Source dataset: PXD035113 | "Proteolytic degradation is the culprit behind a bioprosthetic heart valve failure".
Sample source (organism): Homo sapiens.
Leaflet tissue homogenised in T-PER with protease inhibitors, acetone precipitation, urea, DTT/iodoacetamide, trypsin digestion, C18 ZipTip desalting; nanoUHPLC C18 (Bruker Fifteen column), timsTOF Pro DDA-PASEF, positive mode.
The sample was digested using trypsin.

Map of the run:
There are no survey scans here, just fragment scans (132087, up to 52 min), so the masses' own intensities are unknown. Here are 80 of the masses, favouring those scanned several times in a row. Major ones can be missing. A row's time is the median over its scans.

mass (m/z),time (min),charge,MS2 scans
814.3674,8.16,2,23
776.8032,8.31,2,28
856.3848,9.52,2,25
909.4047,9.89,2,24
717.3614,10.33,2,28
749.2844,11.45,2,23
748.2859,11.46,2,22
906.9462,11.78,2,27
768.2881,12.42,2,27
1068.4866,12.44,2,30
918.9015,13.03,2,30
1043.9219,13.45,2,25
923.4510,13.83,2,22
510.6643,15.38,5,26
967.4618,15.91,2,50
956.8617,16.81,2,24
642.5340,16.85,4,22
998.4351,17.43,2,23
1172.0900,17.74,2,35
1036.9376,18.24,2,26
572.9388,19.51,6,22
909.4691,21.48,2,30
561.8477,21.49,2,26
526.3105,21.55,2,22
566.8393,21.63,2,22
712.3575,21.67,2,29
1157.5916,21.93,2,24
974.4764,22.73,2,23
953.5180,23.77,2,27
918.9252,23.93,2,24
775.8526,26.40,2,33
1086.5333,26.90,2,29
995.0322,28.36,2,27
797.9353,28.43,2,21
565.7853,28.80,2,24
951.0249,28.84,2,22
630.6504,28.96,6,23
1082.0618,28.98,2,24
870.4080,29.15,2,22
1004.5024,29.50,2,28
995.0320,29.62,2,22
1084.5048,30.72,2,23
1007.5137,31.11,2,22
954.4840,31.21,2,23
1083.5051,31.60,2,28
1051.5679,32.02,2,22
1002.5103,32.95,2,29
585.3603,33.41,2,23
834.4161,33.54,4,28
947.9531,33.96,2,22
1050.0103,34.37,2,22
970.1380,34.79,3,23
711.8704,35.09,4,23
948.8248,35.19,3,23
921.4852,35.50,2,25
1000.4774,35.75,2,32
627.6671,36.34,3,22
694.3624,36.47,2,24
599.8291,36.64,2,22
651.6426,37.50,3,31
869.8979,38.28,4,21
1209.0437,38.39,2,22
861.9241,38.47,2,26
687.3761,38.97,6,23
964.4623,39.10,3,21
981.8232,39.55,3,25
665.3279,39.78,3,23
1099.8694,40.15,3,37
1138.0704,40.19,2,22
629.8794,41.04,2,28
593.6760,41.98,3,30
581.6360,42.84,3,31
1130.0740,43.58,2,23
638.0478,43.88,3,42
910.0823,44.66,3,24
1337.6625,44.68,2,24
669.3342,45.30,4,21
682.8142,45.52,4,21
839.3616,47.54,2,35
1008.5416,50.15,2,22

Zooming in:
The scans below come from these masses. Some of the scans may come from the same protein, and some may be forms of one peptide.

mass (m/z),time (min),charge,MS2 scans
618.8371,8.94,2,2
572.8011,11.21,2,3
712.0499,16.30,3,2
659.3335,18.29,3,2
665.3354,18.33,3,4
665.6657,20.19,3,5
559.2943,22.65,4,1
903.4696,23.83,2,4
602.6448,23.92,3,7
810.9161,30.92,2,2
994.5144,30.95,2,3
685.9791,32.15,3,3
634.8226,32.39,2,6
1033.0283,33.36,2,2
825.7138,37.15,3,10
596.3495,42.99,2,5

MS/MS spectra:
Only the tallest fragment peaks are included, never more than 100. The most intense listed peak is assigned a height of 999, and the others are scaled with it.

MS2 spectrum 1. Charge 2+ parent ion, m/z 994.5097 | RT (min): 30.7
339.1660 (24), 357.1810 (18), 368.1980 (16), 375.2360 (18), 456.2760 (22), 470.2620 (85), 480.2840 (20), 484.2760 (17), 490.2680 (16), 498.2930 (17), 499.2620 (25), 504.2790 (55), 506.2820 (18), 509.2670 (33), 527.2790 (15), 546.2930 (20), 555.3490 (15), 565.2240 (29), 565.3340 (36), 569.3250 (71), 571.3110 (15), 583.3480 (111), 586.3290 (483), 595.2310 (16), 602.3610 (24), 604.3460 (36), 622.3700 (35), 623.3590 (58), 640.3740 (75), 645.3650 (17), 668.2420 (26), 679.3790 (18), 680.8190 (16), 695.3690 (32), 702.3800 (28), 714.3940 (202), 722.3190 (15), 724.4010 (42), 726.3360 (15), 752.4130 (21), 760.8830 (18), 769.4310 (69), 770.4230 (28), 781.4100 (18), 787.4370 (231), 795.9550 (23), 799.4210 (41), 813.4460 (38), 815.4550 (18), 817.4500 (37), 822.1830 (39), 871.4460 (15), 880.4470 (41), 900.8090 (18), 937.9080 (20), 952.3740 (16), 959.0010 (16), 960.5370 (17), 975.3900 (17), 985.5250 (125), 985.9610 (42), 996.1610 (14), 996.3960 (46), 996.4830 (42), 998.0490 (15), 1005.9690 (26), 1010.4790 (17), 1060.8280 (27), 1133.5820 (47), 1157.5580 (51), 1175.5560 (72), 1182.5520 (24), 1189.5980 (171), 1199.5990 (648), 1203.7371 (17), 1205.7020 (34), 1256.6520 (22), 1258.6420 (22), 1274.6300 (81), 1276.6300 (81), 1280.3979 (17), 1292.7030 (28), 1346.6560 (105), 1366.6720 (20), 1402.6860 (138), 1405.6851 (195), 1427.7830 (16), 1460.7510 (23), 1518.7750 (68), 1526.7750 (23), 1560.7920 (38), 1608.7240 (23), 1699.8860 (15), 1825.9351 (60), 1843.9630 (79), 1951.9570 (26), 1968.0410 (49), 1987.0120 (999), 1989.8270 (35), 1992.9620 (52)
Assignments:
339.1660: b3-H2O
357.1810: b3
470.2620: b4
490.2680: y4
565.3340: b5-H2O
583.3480: b5
781.4100: b7-H2O
799.4210: b7
985.5250: precursor-H2O^2
1189.5980: y10
1405.6851: y12
1518.7750: y13
Best candidate: (cam)-GIEILTDMSRPVELSDR
How sure: long shot, 35%
Could also be: another sequence or form (likely, 65%)

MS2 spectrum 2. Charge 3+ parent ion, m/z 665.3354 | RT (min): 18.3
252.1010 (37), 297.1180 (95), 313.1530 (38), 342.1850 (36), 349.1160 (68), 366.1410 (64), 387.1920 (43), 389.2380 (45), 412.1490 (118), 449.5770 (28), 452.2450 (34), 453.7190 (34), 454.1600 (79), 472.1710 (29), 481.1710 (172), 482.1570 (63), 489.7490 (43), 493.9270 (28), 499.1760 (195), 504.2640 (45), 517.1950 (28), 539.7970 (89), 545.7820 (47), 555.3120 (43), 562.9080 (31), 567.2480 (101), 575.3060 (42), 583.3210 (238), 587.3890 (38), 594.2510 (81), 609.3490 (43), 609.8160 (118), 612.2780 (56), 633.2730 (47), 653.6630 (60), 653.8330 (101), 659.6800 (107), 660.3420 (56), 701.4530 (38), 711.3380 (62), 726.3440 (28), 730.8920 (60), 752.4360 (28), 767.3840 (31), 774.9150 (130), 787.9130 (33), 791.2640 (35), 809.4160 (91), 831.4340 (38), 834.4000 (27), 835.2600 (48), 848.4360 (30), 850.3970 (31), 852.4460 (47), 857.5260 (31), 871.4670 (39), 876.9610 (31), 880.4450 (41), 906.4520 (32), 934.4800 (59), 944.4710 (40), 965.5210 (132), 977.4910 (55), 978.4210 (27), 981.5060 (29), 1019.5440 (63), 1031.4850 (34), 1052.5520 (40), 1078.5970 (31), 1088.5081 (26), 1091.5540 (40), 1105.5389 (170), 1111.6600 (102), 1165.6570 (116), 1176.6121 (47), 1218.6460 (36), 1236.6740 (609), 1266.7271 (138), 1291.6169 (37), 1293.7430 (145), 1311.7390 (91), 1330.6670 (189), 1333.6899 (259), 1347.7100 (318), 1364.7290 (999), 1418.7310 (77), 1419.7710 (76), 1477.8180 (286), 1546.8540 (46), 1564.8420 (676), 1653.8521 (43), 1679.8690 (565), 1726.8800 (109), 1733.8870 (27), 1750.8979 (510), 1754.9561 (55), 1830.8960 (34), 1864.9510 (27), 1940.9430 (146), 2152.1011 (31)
Assignments:
297.1180: b3-H2O
389.2380: y3
412.1490: b4-H2O
499.1760: b5-H2O
504.2640: y4
517.1950: b5
539.7970: y9^2
575.3060: y5
583.3210: y10^2
730.8920: y13-NH3^2
809.4160: y7
831.4340: y15-H2O^2
965.5210: y8
1078.5970: y9
1218.6460: y11-H2O
1236.6740: y11
1347.7100: y12-NH3
1364.7290: y12
1477.8180: y13
1546.8540: y14-H2O
1564.8420: y14
1679.8690: y15
1733.8870: y16-NH3
1750.8979: y16
1830.8960: b17-NH3
1864.9510: y17
Best candidate: ENADSLQASLRPHADELK
How sure: near certain, 99%

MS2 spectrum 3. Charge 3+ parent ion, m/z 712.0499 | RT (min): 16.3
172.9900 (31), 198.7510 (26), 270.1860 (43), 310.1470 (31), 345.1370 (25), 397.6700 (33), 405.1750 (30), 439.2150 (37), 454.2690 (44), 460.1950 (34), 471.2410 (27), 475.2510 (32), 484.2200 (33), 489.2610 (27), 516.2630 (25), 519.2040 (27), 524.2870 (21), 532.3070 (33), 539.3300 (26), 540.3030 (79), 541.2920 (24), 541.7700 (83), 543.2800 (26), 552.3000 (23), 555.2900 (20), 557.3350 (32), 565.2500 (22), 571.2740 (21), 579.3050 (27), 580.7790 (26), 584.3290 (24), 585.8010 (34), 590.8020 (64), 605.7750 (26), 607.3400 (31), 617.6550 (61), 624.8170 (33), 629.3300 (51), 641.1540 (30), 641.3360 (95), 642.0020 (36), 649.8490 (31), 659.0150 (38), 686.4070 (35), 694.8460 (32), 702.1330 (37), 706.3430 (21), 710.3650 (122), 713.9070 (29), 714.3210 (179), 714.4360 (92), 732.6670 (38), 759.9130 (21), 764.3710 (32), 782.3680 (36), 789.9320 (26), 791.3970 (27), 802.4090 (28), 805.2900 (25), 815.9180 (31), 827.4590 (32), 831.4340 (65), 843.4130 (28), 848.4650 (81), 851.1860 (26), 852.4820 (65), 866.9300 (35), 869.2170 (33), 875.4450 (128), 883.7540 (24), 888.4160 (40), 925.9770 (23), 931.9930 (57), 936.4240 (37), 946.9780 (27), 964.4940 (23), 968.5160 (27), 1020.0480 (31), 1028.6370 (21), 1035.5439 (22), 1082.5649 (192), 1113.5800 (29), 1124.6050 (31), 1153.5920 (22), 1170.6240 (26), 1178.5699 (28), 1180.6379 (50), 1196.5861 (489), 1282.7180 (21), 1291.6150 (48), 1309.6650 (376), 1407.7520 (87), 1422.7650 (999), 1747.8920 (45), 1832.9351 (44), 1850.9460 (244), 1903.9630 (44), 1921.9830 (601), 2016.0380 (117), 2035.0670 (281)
Assignments:
454.2690: b5-H2O
541.2920: b6-H2O
617.6550: y19^3
641.3360: y20^3
759.9130: y15^2
831.4340: b18^2
875.4450: y18^2
925.9770: y19^2
1082.5649: y11
1832.9351: y19-H2O
1850.9460: y19
1903.9630: y20-H2O
1921.9830: y20
2035.0670: y21
Best candidate: VLATSSGVHSLASGTGHVQVAR
How sure: very likely, 90%
Another precursor seems to contribute: ILNDDTALKEYK (2+), giving y3 439.2150, b5 571.2740, y7 852.4820, b10 1113.5800, y10 1196.5861, y11 1309.6650

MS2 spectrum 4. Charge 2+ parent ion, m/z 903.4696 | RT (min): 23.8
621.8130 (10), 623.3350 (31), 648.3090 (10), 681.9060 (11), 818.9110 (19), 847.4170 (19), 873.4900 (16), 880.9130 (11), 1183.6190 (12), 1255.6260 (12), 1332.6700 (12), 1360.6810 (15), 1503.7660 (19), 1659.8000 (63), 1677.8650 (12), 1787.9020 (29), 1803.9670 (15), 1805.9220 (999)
Assignments:
623.3350: y5
648.3090: b7
873.4900: y7
1255.6260: y11-H2O
1659.8000: b16
1805.9220: precursor
Best candidate: LGPHAGDVEGHLSFLEK
How sure: very likely, 90%

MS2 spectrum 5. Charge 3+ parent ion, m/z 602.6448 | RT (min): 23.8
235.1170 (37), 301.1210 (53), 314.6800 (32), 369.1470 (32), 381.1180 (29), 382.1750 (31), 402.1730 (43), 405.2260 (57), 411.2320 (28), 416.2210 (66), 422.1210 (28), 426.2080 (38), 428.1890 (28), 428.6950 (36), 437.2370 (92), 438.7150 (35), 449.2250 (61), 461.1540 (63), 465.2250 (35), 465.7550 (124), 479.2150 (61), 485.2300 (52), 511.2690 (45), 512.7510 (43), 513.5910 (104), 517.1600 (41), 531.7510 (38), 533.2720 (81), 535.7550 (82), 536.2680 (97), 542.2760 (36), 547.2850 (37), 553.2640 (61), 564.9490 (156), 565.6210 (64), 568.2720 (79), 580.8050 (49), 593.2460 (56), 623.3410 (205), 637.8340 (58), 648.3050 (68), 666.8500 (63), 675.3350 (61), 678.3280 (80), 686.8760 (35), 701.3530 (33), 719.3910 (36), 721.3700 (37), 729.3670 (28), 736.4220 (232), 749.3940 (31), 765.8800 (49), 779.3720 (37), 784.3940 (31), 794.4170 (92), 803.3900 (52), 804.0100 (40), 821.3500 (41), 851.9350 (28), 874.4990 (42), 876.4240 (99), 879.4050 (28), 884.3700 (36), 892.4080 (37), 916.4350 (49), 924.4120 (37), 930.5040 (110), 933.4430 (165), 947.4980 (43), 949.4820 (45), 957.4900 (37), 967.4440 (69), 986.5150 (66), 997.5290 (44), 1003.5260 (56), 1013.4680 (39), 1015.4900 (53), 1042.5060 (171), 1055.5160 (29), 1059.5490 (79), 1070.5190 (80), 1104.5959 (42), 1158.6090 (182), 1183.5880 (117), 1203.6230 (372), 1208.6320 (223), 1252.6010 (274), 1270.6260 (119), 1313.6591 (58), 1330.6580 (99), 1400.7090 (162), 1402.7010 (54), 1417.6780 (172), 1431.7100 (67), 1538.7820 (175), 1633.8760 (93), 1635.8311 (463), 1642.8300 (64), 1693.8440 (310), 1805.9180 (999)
Assignments:
405.2260: b4
437.2370: y7^2
438.7150: b9^2
465.7550: y8^2
513.5910: y14^3
535.7550: b11^2
564.9490: y16^3
623.3410: y5
648.3050: b7
701.3530: y13^2
719.3910: y6-NH3
729.3670: b8-H2O
736.4220: y6
765.8800: b15^2
876.4240: b9
930.5040: y8
933.4430: b10
1042.5060: y9-NH3
1059.5490: y9
1070.5190: b11
1158.6090: y10
1183.5880: b12
1252.6010: b13-H2O
1270.6260: b13
1313.6591: y12-NH3
1330.6580: y12
1417.6780: b14
1538.7820: y14
1635.8311: y15
1805.9180: precursor
Best candidate: LGPHAGDVEGHLSFLEK
How sure: near certain, 99%

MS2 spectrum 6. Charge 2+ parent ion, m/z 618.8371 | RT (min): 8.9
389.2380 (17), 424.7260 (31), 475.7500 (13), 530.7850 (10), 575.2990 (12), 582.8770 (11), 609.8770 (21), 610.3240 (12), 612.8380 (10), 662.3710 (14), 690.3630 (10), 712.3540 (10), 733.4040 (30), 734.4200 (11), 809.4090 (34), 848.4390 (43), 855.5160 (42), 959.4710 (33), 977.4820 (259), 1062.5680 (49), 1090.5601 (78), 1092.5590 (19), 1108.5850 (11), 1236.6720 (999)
Against scan 2, this peptide measures about 757.32 Da lighter. Recurring here: that scan's y3, y5 and y7.
Assignments:
389.2380: y3
424.7260: b8^2
575.2990: y5
610.3240: precursor-NH3^2
662.3710: b6
712.3540: y6
733.4040: b7
809.4090: y7
848.4390: b8
959.4710: b9-H2O
977.4820: b9
1062.5680: a10
1090.5601: b10
1236.6720: precursor
Best candidate: ASLRPHADELK
How sure: near certain, 99%

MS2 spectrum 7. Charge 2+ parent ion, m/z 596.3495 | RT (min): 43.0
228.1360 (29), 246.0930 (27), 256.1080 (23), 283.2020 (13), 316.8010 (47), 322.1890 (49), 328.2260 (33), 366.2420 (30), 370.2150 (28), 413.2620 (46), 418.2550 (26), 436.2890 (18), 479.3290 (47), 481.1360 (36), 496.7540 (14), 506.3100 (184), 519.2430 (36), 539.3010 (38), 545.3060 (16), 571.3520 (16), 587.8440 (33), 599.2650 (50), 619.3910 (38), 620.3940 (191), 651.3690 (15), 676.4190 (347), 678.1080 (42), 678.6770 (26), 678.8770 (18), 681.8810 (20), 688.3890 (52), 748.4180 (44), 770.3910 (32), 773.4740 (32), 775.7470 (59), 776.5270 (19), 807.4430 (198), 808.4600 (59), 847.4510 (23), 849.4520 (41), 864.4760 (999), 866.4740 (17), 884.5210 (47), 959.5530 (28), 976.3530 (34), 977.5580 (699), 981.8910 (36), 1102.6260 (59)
Assignments:
246.0930: GMG internal
322.1890: y2
328.2260: b3
506.3100: y4
587.8440: precursor-NH3^2
619.3910: y5
676.4190: y6
807.4430: y7
847.4510: y8-NH3
864.4760: y8
977.5580: y9
Best candidate: TLLGMGLALFR
How sure: near certain, 99%

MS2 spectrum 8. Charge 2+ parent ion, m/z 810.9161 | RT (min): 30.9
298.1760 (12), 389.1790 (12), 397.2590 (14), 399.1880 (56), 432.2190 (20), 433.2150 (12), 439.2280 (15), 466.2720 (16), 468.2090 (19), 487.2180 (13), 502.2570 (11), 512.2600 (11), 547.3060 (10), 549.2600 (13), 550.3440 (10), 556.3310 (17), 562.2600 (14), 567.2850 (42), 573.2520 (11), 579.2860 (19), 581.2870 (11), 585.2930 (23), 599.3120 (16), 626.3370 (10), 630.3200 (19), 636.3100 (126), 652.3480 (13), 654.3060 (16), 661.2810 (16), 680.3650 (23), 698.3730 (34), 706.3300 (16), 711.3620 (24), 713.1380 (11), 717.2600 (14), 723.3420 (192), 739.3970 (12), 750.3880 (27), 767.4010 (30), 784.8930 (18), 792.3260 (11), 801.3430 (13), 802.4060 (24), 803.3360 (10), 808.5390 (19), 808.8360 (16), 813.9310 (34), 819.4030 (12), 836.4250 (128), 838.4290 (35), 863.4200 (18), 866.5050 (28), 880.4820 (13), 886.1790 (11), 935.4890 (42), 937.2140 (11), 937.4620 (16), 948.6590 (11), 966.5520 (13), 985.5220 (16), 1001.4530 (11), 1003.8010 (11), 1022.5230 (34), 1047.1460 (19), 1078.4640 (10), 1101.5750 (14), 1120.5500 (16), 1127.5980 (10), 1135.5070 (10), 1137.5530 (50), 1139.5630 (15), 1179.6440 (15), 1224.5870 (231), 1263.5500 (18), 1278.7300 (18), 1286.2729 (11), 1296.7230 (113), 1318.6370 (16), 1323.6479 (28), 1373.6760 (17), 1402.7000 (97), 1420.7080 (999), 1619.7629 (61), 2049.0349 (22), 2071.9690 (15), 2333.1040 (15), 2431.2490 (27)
Assignments:
298.1760: b3
399.1880: PVSD internal
432.2190: y3
466.2720: b5-H2O
562.2600: y4-NH3
579.2860: y4
581.2870: b6-H2O
599.3120: b6
636.3100: y5
723.3420: y6
767.4010: y14^2
802.4060: precursor-NH3^2
819.4030: y7-NH3
836.4250: y7
880.4820: b9-H2O
935.4890: y8
985.5220: b10
1022.5230: y9
1137.5530: y10
1224.5870: y11
1318.6370: b13
1323.6479: y12
1402.7000: y13-H2O
1420.7080: y13
Best candidate: SLPVSDSVLSGFEQR
How sure: near certain, 99%

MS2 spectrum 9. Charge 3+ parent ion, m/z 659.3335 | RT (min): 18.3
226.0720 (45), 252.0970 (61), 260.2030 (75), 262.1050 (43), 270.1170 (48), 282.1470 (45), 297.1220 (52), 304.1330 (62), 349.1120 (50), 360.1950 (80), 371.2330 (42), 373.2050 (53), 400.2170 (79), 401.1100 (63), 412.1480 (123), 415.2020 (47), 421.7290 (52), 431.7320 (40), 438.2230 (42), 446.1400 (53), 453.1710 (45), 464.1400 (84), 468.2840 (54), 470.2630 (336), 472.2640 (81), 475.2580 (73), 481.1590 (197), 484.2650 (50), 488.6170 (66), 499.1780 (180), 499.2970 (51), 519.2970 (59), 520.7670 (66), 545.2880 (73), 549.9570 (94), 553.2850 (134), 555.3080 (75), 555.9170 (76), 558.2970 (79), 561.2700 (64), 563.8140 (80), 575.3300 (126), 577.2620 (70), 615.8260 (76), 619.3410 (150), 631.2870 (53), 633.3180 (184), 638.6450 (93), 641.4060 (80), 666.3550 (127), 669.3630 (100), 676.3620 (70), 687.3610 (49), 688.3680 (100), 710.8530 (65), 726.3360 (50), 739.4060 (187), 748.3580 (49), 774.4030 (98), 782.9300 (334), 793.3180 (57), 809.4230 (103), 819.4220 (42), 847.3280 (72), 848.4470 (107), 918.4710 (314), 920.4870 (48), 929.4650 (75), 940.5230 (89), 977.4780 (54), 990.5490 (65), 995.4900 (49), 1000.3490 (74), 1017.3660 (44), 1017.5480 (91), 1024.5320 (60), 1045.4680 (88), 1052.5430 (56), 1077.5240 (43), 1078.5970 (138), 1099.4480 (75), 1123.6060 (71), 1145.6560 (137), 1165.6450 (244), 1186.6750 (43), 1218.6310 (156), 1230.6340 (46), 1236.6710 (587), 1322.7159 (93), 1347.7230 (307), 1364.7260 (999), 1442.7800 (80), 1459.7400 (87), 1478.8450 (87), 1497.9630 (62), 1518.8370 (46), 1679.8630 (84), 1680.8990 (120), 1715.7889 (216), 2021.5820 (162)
Assignments:
297.1220: b3
371.2330: y3-H2O
400.2170: SLQA internal
412.1480: b4
453.1710: HADE internal
481.1590: b5-H2O
499.1780: b5
739.4060: y13^2
774.4030: y14-NH3^2
782.9300: y14^2
809.4230: y7
1078.5970: y9
1165.6450: y10
1236.6710: y11
1347.7230: y12-NH3
1364.7260: y12
1679.8630: y15
Best candidate: (pyro)-ENADSLQASLRPHADELK
How sure: long shot, 35%
Could also be: another sequence or form (likely, 65%)

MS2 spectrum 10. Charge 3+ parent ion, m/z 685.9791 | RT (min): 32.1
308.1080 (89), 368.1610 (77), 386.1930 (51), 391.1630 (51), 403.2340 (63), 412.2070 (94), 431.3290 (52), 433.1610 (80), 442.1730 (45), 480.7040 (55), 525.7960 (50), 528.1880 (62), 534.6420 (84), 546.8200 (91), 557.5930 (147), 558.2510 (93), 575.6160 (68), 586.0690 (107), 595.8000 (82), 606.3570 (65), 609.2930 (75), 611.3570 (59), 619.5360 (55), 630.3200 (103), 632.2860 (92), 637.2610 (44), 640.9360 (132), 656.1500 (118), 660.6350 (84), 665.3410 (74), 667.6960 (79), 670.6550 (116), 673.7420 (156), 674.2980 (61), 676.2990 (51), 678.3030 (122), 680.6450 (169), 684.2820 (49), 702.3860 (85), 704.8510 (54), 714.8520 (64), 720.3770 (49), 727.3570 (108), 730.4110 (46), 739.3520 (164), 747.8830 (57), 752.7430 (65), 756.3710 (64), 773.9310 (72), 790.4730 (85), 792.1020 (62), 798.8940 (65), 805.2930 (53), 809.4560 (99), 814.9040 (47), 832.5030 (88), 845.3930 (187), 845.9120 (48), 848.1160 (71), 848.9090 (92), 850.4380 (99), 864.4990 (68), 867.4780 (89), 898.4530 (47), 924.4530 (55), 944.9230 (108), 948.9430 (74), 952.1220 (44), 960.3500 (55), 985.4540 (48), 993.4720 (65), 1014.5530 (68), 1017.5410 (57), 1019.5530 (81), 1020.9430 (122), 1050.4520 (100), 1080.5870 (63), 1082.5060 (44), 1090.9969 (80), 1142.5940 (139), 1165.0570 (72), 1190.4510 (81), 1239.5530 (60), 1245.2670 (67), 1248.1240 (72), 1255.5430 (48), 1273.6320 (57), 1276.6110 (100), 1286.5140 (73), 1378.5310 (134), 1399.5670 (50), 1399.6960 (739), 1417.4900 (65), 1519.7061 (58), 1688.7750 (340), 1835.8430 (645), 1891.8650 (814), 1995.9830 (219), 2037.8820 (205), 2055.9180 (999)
Assignments:
368.1610: b3
391.1630: DQF internal
403.2340: y3
528.1880: b4
730.4110: y6
756.3710: y13-NH3^2
850.4380: y7-NH3
867.4780: y7
1014.5530: y8
1142.5940: y9
1399.6960: y12
1688.7750: y14
1835.8430: y15
2055.9180: precursor
Best candidate: YGFC(cam)EAADQFHVLDEVR
How sure: near certain, 99%

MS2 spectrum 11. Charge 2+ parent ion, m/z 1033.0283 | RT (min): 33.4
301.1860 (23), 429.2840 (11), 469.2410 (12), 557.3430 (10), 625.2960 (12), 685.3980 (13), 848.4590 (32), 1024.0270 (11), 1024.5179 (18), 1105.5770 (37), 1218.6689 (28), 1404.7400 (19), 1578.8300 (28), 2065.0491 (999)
Assignments:
301.1860: y3
429.2840: y4
469.2410: b5-H2O
557.3430: y5
685.3980: y6
848.4590: y7
1024.0270: precursor-H2O^2
1024.5179: precursor-NH3^2
1105.5770: y9
1218.6689: y10
1404.7400: y11
2065.0491: precursor
Best candidate: ASQSISSWLAWYQQKPGK
How sure: near certain, 99%

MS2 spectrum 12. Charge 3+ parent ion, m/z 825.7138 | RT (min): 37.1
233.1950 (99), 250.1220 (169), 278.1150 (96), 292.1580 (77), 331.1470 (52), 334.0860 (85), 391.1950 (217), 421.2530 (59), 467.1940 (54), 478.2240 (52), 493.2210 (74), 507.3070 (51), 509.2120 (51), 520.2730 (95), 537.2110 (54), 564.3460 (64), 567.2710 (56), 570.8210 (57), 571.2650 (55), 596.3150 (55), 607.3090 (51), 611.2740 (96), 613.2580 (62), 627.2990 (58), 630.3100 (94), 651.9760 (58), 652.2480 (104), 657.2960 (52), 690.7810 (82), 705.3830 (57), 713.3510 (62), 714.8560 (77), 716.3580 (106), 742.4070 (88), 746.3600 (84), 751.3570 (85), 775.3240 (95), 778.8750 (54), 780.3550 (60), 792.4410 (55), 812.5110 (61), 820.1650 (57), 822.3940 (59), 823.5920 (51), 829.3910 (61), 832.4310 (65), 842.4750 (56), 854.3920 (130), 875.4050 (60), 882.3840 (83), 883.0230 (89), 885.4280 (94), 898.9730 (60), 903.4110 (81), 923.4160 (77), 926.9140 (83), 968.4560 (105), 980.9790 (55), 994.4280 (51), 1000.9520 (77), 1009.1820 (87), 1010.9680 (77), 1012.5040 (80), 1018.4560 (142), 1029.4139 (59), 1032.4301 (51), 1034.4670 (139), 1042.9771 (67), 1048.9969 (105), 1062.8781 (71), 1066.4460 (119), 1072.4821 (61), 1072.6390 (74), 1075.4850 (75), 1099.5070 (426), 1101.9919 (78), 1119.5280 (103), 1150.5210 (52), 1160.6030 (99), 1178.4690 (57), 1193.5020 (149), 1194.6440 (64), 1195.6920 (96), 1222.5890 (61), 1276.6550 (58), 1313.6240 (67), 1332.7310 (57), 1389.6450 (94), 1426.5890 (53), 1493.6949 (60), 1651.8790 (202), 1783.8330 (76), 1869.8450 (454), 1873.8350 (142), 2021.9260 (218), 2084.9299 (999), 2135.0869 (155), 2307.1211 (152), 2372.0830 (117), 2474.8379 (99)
Assignments:
250.1220: a2
278.1150: b2
391.1950: b3
478.2240: b4
926.9140: y15-NH3^2
1010.9680: y17-CH4SO^2
1034.4670: y17-NH3^2
1042.9771: y17^2
1099.5070: y18^2
1193.5020: y9
1313.6240: y11-CH4SO
1869.8450: y15
2084.9299: y17
Best candidate: NYISQYSEIAIQMM(ox)MHM(ox)QPK
How sure: long shot, 15%
Could also be: NYISQYSEIAIQM(ox)M(ox)MHMQPK (long shot, 15%); NYISQYSEIAIQMM(ox)M(ox)HMQPK (long shot, 15%); NYISQYSEIAIQM(ox)MMHM(ox)QPK (long shot, 15%); another sequence or form (toss-up, 40%)
The doubt is over which residue is modified.

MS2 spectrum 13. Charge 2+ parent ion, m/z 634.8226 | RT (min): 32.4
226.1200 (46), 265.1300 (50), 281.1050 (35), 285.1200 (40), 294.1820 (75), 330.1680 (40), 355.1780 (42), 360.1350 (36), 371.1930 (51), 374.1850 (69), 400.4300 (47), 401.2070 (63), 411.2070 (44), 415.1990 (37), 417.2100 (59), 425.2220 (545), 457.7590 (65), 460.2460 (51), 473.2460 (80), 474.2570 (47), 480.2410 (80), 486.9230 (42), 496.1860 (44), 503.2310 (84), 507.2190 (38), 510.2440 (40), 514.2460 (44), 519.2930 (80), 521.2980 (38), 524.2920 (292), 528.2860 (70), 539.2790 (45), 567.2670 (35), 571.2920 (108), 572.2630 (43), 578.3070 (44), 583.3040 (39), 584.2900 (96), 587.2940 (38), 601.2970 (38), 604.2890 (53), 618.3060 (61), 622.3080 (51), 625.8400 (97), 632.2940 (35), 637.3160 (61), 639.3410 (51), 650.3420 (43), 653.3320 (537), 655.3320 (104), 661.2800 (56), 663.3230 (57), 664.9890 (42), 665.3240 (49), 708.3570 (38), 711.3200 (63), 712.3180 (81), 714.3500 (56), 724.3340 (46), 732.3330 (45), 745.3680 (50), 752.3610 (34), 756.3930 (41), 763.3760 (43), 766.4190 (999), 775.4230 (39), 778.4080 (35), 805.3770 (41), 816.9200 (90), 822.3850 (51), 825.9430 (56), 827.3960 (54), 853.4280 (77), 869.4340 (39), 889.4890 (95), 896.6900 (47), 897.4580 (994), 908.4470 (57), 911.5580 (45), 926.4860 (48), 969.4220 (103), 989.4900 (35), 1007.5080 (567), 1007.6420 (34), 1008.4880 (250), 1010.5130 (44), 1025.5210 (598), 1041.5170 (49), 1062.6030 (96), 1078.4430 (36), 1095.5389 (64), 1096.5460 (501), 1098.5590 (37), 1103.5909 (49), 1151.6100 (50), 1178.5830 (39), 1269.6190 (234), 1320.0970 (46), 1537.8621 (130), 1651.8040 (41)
Assignments:
226.1200: b3-H2O
294.1820: y2
425.2220: y3
473.2460: MLEV internal
503.2310: b5
524.2920: y4
653.3320: y5
745.3680: b7
766.4190: y6
827.3960: b8-NH3
897.4580: y7
1007.5080: y8-H2O
1008.4880: y8-NH3
1025.5210: y8
1096.5460: y9
Best candidate: ATAQMLEVMFK
How sure: near certain, 99%

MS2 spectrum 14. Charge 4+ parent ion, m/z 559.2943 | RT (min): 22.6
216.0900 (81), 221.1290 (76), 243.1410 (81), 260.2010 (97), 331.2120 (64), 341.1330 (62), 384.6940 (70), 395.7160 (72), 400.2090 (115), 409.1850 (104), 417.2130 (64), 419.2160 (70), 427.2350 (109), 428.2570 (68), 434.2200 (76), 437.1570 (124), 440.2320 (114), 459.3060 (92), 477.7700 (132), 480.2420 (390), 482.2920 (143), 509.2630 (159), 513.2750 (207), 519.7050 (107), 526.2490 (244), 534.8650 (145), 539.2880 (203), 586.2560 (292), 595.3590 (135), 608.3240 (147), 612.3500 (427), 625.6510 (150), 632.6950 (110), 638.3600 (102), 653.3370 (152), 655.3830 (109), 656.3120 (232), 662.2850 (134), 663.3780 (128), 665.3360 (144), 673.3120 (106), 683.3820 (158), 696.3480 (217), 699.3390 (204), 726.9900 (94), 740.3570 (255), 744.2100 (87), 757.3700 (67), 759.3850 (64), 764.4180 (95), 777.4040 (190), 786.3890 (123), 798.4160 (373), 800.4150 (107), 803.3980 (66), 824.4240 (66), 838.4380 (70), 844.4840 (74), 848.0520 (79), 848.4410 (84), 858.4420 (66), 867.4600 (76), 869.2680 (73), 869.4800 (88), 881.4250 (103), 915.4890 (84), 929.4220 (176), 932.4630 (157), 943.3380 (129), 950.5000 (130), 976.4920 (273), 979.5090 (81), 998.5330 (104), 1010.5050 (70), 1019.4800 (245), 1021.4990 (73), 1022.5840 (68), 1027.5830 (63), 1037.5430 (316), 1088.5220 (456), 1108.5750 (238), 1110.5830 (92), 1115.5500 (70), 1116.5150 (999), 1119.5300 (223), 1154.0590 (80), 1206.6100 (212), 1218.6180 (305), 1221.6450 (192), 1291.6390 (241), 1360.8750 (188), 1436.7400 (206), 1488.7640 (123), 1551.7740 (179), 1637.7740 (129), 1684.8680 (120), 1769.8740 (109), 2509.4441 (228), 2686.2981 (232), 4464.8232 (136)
Assignments:
419.2160: y7^2
434.2200: b8-H2O^2
612.3500: b5
683.3820: b6
798.4160: b7
803.3980: y15-NH3^2
950.5000: y8
998.5330: b9
1037.5430: y9
1108.5750: y10
1218.6180: y11-H2O
1436.7400: y13
1551.7740: y14
Best candidate: VLRENADSLQASLRPHADEL
How sure: very likely, 90%

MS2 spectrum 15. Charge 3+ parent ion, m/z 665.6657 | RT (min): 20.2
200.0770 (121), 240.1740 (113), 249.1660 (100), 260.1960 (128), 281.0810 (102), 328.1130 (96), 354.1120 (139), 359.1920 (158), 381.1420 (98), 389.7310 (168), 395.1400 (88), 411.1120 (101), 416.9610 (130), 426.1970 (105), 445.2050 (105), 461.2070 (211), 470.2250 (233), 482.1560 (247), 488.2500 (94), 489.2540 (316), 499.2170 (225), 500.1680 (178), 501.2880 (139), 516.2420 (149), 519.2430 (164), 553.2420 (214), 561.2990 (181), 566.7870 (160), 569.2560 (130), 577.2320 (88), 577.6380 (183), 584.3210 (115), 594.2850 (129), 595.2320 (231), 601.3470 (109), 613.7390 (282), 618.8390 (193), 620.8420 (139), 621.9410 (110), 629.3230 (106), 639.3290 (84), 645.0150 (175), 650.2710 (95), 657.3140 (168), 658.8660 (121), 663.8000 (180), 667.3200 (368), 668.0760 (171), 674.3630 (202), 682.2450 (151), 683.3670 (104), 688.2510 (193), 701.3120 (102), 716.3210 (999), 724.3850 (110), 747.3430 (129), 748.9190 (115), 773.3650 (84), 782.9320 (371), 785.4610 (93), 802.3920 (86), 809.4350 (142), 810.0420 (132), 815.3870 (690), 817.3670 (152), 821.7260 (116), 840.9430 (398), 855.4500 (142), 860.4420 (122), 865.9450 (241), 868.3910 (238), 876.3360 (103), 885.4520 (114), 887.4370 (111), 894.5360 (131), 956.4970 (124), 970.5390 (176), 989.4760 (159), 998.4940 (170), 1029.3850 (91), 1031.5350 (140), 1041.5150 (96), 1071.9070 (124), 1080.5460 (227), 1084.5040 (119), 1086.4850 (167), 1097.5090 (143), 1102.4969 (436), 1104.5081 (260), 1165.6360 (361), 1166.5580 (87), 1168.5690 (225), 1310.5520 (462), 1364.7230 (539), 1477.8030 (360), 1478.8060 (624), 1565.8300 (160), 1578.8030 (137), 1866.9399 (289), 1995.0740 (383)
Assignments:
260.1960: y2
500.1680: b5-H2O
618.8390: y11^2
674.3630: y12-NH3^2
782.9320: y14^2
868.3910: b16^2
1165.6360: y10
1168.5690: b11-H2O
1364.7230: y12
1477.8030: y13
1478.8060: y13 13C
Best candidate: EN(deam)ADSLQASLRPHADELK
How sure: toss-up, 50%
Could also be: another sequence or form (toss-up, 50%)

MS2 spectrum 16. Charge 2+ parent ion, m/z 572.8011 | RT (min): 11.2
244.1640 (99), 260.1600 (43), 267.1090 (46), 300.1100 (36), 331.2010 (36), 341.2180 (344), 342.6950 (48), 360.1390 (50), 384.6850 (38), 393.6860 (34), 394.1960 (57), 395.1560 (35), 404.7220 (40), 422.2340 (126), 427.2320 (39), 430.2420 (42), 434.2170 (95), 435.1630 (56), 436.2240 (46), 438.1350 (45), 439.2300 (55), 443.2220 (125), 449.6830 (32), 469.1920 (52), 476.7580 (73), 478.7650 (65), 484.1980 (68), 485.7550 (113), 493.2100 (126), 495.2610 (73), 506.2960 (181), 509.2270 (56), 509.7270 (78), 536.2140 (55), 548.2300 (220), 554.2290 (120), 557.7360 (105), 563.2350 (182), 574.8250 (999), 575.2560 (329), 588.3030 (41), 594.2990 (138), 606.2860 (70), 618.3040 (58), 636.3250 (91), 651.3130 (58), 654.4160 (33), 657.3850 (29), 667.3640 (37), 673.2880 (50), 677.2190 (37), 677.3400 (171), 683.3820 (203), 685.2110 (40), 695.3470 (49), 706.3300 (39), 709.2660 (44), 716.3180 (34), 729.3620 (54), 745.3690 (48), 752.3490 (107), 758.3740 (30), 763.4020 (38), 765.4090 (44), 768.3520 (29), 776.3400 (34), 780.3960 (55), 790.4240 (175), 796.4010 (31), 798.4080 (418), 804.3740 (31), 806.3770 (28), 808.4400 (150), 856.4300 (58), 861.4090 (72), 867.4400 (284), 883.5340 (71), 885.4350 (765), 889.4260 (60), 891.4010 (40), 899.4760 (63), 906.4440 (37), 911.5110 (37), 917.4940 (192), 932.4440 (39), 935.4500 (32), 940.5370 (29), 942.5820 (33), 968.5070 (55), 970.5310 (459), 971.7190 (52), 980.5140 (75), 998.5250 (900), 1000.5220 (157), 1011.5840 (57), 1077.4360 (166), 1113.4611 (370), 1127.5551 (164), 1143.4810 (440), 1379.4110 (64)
Compared with scan 14, the neutral mass is about 1089.56 Da lighter. The peaks in common include that scan's b6, b7 and b9.
Assignments:
260.1600: y2
434.2170: b8-H2O^2
443.2220: b8^2
683.3820: b6
776.3400: y7
780.3960: b7-H2O
798.4080: b7
885.4350: b8
932.4440: y8
970.5310: a9
980.5140: b9-H2O
998.5250: b9
Best candidate: VLRENADSLQ
How sure: near certain, 99%

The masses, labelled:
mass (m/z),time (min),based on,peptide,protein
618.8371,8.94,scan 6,ASLRPHADELK,APOA4
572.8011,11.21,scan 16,VLRENADSLQ,APOA4
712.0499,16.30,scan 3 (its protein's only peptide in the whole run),VLATSSGVHSLASGTGHVQVAR,SIGLEC1 (rests on one peptide)
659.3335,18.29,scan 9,(pyro)-ENADSLQASLRPHADELK (only a guess),"APOA4, if the peptide is right"
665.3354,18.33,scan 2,ENADSLQASLRPHADELK,APOA4
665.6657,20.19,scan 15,EN(deam)ADSLQASLRPHADELK (only a guess),"APOA4, if the peptide is right"
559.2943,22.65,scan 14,VLRENADSLQASLRPHADEL,APOA4
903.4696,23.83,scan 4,LGPHAGDVEGHLSFLEK,APOA4
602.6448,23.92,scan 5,LGPHAGDVEGHLSFLEK,APOA4
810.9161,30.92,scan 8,SLPVSDSVLSGFEQR,C8G
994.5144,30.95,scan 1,(cam)-GIEILTDMSRPVELSDR (only a guess),"CCT4, if the peptide is right"
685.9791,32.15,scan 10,YGFC(cam)EAADQFHVLDEVR,C8G
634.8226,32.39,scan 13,ATAQMLEVMFK,LBP
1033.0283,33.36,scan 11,ASQSISSWLAWYQQKPGK,IGKV1-5
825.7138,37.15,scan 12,NYISQYSEIAIQMM(ox)MHM(ox)QPK (only a guess),"PSAP, if the peptide is right"
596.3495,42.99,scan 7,TLLGMGLALFR,PON1

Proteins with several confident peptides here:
- Scans 2, 4, 5, 6, 14 and 16: 5 peptides of Apolipoprotein A-IV (APOA4, P06727). These scans cover residues 167-187 and 329-345 of its 396 residues. Scans 9 and 15 may belong here too.
- Scans 8 and 10: 2 peptides of Complement component C8 gamma chain (C8G, P07360). These scans cover residues 154-168 and 185-201 of its 202 residues.